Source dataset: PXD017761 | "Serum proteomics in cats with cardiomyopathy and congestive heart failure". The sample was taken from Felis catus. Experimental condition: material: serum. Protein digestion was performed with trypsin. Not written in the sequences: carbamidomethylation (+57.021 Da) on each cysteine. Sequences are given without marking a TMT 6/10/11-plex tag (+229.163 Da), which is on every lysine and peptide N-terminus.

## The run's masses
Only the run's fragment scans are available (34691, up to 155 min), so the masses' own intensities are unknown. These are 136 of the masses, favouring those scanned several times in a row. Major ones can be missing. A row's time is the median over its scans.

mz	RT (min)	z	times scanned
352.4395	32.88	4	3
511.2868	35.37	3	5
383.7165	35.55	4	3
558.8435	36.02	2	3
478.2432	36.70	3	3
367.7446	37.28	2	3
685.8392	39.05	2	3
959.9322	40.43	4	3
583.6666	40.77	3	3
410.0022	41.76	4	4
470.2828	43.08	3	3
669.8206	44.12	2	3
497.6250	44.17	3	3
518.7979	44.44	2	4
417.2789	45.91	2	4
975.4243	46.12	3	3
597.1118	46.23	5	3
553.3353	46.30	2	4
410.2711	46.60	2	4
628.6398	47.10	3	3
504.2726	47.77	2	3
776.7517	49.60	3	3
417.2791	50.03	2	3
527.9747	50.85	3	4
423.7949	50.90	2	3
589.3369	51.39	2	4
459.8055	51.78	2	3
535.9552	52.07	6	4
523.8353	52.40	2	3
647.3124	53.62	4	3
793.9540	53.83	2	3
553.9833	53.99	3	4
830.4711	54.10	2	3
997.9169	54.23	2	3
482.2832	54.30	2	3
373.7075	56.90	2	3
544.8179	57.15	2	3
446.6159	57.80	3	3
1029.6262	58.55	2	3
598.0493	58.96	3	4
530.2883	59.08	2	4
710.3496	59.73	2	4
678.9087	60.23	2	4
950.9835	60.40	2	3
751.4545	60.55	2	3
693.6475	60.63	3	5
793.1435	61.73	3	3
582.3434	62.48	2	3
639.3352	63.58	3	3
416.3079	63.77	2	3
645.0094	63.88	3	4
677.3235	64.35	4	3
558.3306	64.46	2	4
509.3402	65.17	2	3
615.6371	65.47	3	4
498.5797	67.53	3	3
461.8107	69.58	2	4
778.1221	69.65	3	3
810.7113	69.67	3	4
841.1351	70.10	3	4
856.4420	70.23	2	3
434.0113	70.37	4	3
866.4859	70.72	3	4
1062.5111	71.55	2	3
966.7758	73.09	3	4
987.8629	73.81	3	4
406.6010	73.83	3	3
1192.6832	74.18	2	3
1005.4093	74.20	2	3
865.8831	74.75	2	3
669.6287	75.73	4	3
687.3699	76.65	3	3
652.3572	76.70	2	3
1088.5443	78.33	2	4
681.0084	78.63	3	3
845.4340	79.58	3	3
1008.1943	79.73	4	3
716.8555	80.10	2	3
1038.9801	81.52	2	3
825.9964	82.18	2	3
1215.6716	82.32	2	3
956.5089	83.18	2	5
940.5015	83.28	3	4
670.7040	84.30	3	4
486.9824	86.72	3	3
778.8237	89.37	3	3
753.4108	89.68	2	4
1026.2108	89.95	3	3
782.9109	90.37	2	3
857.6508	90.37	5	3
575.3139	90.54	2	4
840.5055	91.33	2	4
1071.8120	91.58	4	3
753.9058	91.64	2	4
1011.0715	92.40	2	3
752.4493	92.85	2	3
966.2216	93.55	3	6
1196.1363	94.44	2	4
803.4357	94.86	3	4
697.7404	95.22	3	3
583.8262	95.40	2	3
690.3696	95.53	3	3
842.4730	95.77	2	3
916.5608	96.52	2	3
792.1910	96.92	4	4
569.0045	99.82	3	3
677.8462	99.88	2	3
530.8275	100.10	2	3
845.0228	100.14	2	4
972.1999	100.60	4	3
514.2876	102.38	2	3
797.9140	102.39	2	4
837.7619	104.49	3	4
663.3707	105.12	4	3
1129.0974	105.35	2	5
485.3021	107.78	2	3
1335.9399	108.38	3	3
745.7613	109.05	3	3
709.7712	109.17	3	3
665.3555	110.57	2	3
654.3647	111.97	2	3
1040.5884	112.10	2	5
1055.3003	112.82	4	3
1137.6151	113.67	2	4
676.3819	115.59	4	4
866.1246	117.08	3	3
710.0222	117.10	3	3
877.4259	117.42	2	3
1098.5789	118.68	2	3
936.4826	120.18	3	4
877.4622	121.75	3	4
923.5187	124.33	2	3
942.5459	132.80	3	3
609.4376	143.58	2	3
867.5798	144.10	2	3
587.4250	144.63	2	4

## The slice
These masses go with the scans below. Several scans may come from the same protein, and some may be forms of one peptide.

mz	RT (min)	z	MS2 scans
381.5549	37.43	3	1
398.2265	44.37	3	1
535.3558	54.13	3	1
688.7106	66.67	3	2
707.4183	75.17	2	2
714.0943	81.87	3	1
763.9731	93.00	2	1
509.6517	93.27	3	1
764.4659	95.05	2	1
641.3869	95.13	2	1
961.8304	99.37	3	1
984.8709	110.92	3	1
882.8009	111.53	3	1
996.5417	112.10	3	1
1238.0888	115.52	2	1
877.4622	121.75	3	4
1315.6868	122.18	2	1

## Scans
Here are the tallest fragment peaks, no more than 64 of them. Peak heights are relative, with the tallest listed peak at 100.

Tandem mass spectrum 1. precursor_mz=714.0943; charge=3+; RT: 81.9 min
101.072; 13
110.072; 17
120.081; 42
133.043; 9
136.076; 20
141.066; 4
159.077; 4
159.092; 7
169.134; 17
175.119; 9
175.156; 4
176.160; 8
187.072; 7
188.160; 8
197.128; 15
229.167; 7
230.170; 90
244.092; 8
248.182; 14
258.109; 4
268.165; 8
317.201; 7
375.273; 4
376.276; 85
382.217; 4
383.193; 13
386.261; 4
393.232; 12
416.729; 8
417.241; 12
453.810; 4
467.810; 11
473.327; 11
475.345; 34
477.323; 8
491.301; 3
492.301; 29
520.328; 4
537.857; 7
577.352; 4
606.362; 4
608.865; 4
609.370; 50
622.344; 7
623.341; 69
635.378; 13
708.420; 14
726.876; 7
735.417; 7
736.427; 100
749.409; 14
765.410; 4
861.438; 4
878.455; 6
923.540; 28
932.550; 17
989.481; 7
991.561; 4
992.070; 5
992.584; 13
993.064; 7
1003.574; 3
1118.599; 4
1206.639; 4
Fragment ions: imm. F 120.081, intact tag 230.170, int. AN(deam)G 244.092, b1 317.201, y1 376.276, b4^2 467.810, y2 477.323, b3 577.352, y3 606.362, b7^2 609.370, precursor-17^3 708.420, y6 923.540, y9 1206.639
Possible sequences:
1. SLFKPAN(deam)GFLETK 0.98

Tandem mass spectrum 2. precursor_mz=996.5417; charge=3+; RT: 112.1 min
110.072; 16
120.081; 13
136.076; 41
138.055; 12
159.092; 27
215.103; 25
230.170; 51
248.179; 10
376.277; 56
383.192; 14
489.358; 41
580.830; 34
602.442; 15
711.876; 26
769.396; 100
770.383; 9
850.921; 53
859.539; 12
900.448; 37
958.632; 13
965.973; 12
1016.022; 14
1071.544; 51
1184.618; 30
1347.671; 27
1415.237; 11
Fragment ions: imm. F 120.081, imm. Y 136.076, intact tag 230.170, y1 376.277, y2 489.358, b6^2 580.830, y3 602.442, b8^2 711.876, b9^2 769.396, b10^2 850.921, y5 859.539, b11^2 900.448, b12^2 965.973, y16-17^2 1071.544
Possible sequences:
1. KELSEDFDDYVMVVEQIIK 0.90

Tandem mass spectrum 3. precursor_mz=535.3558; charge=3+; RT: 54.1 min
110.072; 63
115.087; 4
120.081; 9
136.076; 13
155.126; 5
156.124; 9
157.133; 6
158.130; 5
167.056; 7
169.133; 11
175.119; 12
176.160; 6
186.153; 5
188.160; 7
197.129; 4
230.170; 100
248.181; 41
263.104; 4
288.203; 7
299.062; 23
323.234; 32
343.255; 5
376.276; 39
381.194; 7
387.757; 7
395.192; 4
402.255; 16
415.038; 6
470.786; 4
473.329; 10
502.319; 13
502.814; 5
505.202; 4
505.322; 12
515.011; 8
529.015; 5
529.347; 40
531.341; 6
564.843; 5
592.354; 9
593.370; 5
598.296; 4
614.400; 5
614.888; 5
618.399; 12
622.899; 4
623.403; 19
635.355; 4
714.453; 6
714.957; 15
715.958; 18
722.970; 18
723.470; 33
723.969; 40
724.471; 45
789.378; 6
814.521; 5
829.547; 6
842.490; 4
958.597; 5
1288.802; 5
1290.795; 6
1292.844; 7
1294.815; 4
Fragment ions: intact tag 230.170, y3^2 323.234, b1 343.255, y1 376.276, y4^2 387.757, precursor-18^3 529.015, precursor-17^3 529.347, b6^2 614.400, b3 829.547, b4 958.597
Possible sequences:
1. LKEEIRK as its M+1 isotope 0.35

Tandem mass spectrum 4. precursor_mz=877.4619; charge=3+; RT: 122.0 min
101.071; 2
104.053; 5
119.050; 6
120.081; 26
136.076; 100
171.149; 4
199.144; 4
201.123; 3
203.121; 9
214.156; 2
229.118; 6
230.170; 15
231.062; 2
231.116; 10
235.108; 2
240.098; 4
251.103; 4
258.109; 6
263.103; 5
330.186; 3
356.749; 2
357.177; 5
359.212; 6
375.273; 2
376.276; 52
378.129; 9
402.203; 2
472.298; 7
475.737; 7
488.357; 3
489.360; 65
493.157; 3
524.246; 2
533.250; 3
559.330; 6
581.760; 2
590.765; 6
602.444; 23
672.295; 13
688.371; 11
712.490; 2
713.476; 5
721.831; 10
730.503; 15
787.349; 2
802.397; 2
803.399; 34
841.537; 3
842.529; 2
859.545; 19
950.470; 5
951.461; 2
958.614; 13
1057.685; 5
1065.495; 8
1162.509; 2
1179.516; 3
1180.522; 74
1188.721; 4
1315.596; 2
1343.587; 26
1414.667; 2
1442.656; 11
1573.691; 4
Compared with scan 2, this peptide measures about 357.24 Da lighter. The peaks in common include scan 2's y1, y2, y3 and y5.
Fragment ions: imm. Q 101.071, imm. M 104.053, imm. F 120.081, imm. Y 136.076, int. VV-28 171.149, int. VV 199.144, int. LS 201.123, int. VM-28 203.121, int. VE 229.118, intact tag 230.170, int. DD 231.062, int. VM 231.116, int. DF-28 235.108, int. EQ-18 240.098, int. EQ 258.109, int. DF 263.103, int. VMV 330.186, int. VEQ 357.177, b1 359.212, y1 376.276, int. DFD 378.129, b2 472.298, y2 489.360, int. DFDD 493.157, b3 559.330, y3 602.444, b4 688.371, y4-18 712.490, y4-17 713.476, y4 730.503, b5 803.399, y5-18 841.537, y5 859.545, b6 950.470, y6 958.614, y7 1057.685, b7 1065.495, b8-18 1162.509, b8 1180.522, y8 1188.721, a9 1315.596, b9 1343.587, a10 1414.667, b10 1442.656, b11 1573.691
Possible sequences:
1. ELSEDFDDYVMVVEQIIK 0.99

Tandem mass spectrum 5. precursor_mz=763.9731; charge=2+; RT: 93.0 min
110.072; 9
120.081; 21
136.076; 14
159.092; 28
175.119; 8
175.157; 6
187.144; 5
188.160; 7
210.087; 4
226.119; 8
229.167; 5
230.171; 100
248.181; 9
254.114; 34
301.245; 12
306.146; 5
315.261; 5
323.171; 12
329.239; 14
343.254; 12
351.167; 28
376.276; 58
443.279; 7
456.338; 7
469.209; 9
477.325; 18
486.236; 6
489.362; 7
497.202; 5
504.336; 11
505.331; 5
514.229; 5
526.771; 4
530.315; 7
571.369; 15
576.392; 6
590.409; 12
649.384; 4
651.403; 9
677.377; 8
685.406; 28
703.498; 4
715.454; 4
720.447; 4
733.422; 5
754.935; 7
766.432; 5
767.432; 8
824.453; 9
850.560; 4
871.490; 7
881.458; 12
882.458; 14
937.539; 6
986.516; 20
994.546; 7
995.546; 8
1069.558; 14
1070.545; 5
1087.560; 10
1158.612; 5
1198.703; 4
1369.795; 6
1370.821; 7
Fragment ions: imm. F 120.081, intact tag 230.171, a1 301.245, b1 329.239, y1 376.276, b2 443.279, y2 489.362, b3 530.315, y3 590.409, a4 649.384, b4 677.377, y4 703.498, b5 824.453, y5 850.560, b6 937.539, y8 1198.703
Possible sequences:
1. VNSFFITLK 0.99

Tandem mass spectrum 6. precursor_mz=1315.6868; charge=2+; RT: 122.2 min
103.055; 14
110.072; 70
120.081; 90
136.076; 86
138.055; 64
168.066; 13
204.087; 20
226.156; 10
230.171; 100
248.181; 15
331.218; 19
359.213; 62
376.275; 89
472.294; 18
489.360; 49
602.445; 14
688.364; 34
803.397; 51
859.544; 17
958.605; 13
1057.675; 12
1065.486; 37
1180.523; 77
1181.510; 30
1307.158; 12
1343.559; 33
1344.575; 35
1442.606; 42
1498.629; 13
The same neutral mass as scan 4, in a different charge state and at about the same time. The peaks in common include scan 4's b8, b9, y1, y2, y3, y5, y6 and y7.
Fragment ions: imm. F 120.081, imm. Y 136.076, intact tag 230.171, a1 331.218, b1 359.213, y1 376.275, b2 472.294, y2 489.360, y3 602.445, b4 688.364, b5 803.397, y5 859.544, y6 958.605, y7 1057.675, b7 1065.486, b8 1180.523, precursor-17^2 1307.158, b9 1343.559
Possible sequences:
1. ELSEDFDDYVMVVEQIIK 0.99

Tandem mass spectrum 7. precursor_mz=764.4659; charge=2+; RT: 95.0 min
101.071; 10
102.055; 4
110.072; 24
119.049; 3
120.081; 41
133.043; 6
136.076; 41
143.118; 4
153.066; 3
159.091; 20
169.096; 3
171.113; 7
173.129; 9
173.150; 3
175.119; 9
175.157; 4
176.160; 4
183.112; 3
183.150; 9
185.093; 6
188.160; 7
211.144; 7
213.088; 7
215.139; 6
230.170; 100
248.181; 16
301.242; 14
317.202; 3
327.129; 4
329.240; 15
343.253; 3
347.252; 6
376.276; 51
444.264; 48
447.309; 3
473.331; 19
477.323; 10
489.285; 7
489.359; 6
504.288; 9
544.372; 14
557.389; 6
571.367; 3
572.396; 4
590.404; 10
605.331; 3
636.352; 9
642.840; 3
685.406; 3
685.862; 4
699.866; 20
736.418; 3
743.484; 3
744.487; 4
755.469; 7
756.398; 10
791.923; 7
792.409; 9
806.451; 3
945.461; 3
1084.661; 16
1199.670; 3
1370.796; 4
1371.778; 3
Compared with scan 5, this peptide measures about 0.99 Da heavier. Recurring here: that scan's b1, y1, y2 and y3. Shifted by that mass: that scan's b2 to 444.264, y8 to 1199.670.
Fragment ions: imm. F 120.081, intact tag 230.170, a1 301.242, b1 329.240, y1 376.276, b2 444.264, y2 489.359, y3-18 572.396, y3 590.404, precursor-18^2 755.469, y7 1084.661, y8 1199.670
Possible sequences:
1. VN(deam)SFFITLK 0.98

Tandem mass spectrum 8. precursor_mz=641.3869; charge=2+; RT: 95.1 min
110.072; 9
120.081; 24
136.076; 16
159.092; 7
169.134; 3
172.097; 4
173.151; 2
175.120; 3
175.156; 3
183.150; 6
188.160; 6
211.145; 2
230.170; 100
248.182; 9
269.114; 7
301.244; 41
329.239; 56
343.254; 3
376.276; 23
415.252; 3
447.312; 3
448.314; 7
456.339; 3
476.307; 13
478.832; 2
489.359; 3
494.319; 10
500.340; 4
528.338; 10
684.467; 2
Fragment ions: no ion series assigned
Possible sequences: not identified

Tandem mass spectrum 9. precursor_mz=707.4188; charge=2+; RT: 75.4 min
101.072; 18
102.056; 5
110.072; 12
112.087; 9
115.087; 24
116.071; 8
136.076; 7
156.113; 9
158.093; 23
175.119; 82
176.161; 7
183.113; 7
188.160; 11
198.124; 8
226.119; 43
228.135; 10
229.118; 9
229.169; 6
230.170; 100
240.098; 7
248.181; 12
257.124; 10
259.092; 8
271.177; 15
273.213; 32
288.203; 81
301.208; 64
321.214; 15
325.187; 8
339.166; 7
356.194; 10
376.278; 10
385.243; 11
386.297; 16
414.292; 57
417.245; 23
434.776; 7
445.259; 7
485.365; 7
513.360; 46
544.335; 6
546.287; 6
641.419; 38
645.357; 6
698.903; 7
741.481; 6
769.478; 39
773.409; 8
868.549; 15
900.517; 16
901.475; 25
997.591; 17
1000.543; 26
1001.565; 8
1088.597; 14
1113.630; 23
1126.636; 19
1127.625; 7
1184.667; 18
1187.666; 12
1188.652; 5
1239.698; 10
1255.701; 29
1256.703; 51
Fragment ions: imm. Q 101.072, imm. E 102.056, imm. R-17 112.087, y1-17 158.093, y1 175.119, int. VQ 228.135, int. VE 229.118, intact tag 230.170, int. QQ 257.124, int. EE 259.092, y2-17 271.177, a1 273.213, y2 288.203, b1 301.208, int. VQQ 356.194, a2 386.297, b2 414.292, y3 417.245, a3 485.365, b3 513.360, y4 546.287, b4 641.419, y5 645.357, precursor-17^2 698.903, a5 741.481, b5 769.478, y6 773.409, b6 868.549, y7 901.475, b7 997.591, y8 1000.543, y9 1113.630, b8 1126.636
Possible sequences:
1. ALVQQVEELR 0.99

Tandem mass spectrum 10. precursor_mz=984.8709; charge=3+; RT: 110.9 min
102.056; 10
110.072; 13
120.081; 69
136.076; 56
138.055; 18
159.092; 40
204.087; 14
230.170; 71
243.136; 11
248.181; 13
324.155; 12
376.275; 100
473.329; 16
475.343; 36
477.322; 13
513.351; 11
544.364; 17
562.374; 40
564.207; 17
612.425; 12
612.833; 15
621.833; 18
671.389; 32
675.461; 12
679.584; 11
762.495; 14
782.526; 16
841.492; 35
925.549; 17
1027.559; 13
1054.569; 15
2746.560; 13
Fragment ions: imm. E 102.056, imm. Y 136.076, imm. W 159.092, intact tag 230.170, y1 376.275, y2 475.343, y3-18 544.364, y3 562.374, b4 671.389, y4 675.461, y5 762.495, b6 841.492, y6 925.549, b7 1027.559
Possible sequences:
1. VINN(deam)GLWNTVSVEELEYSISVK 0.80
2. VIN(deam)NGLWNTVSVEELEYSISVK 0.10
Localization is not certain.

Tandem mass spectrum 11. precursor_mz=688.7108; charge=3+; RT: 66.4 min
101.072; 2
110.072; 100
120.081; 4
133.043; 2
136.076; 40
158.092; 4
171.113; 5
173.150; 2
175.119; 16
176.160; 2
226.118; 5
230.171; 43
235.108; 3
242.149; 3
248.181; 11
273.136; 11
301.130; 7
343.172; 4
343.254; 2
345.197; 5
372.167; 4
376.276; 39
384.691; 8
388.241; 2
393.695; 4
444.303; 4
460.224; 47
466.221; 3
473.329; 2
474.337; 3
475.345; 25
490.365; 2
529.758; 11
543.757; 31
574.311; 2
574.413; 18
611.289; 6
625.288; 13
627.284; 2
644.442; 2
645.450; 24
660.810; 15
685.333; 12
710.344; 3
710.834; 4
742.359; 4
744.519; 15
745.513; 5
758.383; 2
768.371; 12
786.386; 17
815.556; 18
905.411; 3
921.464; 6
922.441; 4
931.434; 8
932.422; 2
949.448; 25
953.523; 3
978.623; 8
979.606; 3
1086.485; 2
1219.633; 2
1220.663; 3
Fragment ions: imm. Q 101.072, imm. H 110.072, imm. Y 136.076, int. AV 171.113, int. PQ 226.118, intact tag 230.171, int. YA 235.108, int. AVA 242.149, int. HY-28 273.136, int. HY 301.130, b1 345.197, y1 376.276, b2 460.224, y2 475.345, b7^2 543.757, y3 574.413, b8^2 625.288, int. PQTHY 627.284, y4 645.450, b9^2 660.810, b4 685.333, b10^2 710.344, y5 744.519, a5 758.383, b5-18 768.371, b5 786.386, y6 815.556, y7 978.623
Possible sequences:
1. DN(deam)PQTHYYAVAVVK 0.60
2. DN(deam)PQTYHYAVAVVK 0.40
These differ by one swap of neighbours.

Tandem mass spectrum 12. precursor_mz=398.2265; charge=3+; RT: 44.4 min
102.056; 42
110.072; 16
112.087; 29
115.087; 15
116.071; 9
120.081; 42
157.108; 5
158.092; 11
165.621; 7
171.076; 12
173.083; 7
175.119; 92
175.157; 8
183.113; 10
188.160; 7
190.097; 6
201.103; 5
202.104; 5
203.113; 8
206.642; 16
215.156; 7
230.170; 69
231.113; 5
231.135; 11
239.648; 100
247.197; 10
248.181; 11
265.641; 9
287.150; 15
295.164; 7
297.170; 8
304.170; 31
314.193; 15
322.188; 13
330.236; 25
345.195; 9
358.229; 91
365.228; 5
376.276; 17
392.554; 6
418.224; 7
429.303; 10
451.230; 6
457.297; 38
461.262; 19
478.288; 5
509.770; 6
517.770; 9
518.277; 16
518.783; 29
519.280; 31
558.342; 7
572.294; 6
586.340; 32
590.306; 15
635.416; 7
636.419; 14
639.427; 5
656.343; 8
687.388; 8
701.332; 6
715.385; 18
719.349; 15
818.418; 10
Fragment ions: imm. E 102.056, imm. R-17 112.087, imm. F 120.081, y1-18 157.108, y1-17 158.092, y1 175.119, y4^3 203.113, intact tag 230.170, y3-17^2 231.135, y3^2 239.648, y4-18^2 295.164, y4^2 304.170, y2-17 314.193, a1 330.236, b1 358.229, precursor-17^3 392.554, y6^2 418.224, a2 429.303, b2 457.297, y3-17 461.262, y3 478.288, a3 558.342, b3 586.340, y4-17 590.306, a4 687.388, b4 715.385, y5-17 719.349, y6-17 818.418
Possible sequences:
1. QVEEFRR 0.98

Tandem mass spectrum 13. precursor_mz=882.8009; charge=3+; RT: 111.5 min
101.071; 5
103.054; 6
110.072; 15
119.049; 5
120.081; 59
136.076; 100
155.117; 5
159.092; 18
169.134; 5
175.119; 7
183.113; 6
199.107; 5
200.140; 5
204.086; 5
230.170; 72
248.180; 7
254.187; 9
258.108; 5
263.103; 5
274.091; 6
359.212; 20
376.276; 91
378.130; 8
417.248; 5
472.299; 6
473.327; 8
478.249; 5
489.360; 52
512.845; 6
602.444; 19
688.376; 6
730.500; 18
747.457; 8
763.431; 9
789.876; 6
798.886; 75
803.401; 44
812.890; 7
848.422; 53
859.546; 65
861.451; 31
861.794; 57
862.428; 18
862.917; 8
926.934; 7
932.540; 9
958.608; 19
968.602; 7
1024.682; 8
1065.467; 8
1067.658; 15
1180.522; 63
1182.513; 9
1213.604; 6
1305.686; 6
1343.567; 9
Relative to scan 4, the neutral mass is about 16.02 Da heavier. Recurring here: that scan's b5, b8, y1, y2, y3, y4, y5 and y6.
Fragment ions: imm. Q 101.071, imm. F 120.081, imm. Y 136.076, intact tag 230.170, int. EQ 258.108, int. DF 263.103, b1 359.212, y1 376.276, int. DFD 378.130, b2 472.299, y2 489.360, y3 602.444, b4 688.376, y4 730.500, b5 803.401, y5 859.546, y6 958.608, b8 1180.522
Possible sequences:
1. ELSEDFDDYVM(ox)VVEQIIK 0.90

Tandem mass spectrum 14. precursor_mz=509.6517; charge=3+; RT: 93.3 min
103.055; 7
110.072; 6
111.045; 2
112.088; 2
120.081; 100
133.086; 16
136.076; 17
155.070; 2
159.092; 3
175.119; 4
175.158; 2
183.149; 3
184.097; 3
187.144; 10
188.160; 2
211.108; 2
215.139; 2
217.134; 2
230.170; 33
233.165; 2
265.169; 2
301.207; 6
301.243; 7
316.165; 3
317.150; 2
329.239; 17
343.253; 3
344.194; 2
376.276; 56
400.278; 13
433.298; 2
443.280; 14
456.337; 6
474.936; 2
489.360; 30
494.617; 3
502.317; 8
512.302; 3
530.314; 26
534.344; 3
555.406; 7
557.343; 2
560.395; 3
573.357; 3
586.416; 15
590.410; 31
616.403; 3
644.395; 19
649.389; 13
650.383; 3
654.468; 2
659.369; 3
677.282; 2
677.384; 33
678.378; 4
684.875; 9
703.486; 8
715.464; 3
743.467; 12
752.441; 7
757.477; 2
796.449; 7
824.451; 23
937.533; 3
Same neutral mass as scan 5, in a different charge state and at about the same time. Recurring here: that scan's b3, b4, b5, b6, y1, y2, y3 and y4.
Fragment ions: imm. F 120.081, int. IT-28 187.144, int. IT 215.139, intact tag 230.170, a1 301.243, b1 329.239, y1 376.276, b2 443.280, y2 489.360, a3 502.317, b3-18 512.302, b3 530.314, y3 590.410, a4 649.389, b4-18 659.369, b4 677.384, y4 703.486, b5 824.451, b6 937.533
Possible sequences:
1. VNSFFITLK 0.99

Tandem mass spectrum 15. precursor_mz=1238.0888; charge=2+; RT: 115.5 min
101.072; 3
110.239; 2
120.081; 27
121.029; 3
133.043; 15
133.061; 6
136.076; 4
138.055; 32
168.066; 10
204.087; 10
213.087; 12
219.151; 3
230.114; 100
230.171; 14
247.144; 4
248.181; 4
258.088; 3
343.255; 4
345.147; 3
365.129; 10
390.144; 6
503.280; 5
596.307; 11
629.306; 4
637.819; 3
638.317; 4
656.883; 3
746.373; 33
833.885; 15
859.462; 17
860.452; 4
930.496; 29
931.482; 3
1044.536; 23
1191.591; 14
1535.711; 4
Fragment ions: imm. Q 101.072, imm. F 120.081, imm. C(cam) 133.043, y1 133.061, y2-17 213.087, int. VF-28 219.151, y2 230.114, intact tag 230.171, int. VF 247.144, b1 343.255, int. FGC 365.129, y3 390.144, b2 503.280, b4 746.373, b5 859.462, b6 930.496, b7 1044.536
Possible sequences:
1. LCQDLANFTENM(ox)VVFGCPN as its M+1 isotope 0.85

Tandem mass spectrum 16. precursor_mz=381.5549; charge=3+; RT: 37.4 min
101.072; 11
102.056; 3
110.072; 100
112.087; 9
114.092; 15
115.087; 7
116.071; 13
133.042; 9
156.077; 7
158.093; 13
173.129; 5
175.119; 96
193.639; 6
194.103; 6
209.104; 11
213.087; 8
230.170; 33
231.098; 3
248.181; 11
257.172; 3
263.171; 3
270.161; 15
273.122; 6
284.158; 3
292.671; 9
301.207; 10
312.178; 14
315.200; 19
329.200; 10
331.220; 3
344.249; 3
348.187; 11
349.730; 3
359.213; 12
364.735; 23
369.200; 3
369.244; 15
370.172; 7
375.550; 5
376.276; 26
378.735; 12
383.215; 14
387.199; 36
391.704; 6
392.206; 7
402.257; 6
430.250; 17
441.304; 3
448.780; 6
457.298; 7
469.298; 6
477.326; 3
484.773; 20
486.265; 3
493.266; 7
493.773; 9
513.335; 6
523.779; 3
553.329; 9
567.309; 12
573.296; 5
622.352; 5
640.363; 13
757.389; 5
Fragment ions: imm. R-17 112.087, y1-17 158.093, y1 175.119, b1^2 193.639, y3^2 194.103, intact tag 230.170, y2-17 273.122, b4^2 329.200, y3-17 370.172, precursor-18^3 375.550, b5^2 378.735, y3 387.199, b7^2 484.773, y4 486.265, b3-17 553.329, y5 573.296, b4-17 640.363, y7 757.389
Possible sequences:
1. RPSSVPDR 0.99

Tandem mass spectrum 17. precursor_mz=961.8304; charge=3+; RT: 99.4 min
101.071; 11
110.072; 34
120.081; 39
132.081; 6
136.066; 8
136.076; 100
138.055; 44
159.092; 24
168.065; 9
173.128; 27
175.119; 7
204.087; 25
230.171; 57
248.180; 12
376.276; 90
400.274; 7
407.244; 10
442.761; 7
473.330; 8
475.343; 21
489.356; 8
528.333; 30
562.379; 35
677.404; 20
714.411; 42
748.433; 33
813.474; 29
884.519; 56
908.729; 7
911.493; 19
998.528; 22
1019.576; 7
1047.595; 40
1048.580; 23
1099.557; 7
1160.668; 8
Fragment ions: imm. Q 101.071, imm. Y 136.076, imm. W 159.092, intact tag 230.171, y1 376.276, b2 400.274, y2 475.343, b3 528.333, y3 562.379, y4 677.404, b4 714.411, y5 748.433, b5 813.474, b6 884.519, y6 911.493, y7 998.528, b7 1047.595, b8 1160.668
Possible sequences:
1. GLQWVAYIYDDGSSTSYADSVK 0.90

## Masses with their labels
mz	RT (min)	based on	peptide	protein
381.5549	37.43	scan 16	RPSSVPDR	Ig lambda variable (A0A291NH82)
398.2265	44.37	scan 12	QVEEFRR	APOA4
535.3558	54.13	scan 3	LKEEIRK as its M+1 isotope (only a guess)	APOA4, if the peptide is right
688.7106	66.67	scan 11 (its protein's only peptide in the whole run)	DN(deam)PQTHYYAVAVVK (uncertain)	TF of Bos taurus, a contaminant, if the peptide is right (rests on one peptide)
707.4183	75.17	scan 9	ALVQQVEELR	APOA4
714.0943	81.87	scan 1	SLFKPAN(deam)GFLETK	PROS1
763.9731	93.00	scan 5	VNSFFITLK	APOA4
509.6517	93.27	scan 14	VNSFFITLK	APOA4
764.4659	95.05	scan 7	VN(deam)SFFITLK	APOA4
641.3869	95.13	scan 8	unassigned	-
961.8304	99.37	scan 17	GLQWVAYIYDDGSSTSYADSVK	Ig-like domain-containing protein (A0ABI7Y3T5)
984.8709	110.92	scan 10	VINN(deam)GLWNTVSVEELEYSISVK (site uncertain)	PROS1
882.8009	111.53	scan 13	ELSEDFDDYVM(ox)VVEQIIK	Complement C3 (A0ABI8ASN1)
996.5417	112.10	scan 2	KELSEDFDDYVMVVEQIIK	Complement C3 (A0ABI8ASN1)
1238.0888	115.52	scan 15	LCQDLANFTENM(ox)VVFGCPN as its M+1 isotope	Complement C3 (A0ABI8ASN1)
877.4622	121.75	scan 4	ELSEDFDDYVMVVEQIIK	Complement C3 (A0ABI8ASN1)
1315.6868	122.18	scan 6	ELSEDFDDYVMVVEQIIK	Complement C3 (A0ABI8ASN1)

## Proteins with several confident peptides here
- Scans 1 and 10: 2 peptides of Vitamin K-dependent protein S (PROS1, A0ABI7XN73). These scans cover residues 419-440 and 454-466 of its 717 residues.
- Scans 2, 4, 6, 13 and 15: 3 peptides of Complement C3 (C3, A0ABI8ASN1). These scans cover residues 1630-1648 and 1723-1741 of its 1741 residues.
- Scans 5, 7, 9, 12 and 14: 3 peptides of Apolipoprotein A-IV (APOA4, M3W955). These scans cover residues 299-305, 317-326 and 351-359 of its 382 residues. Scan 3 may belong here too.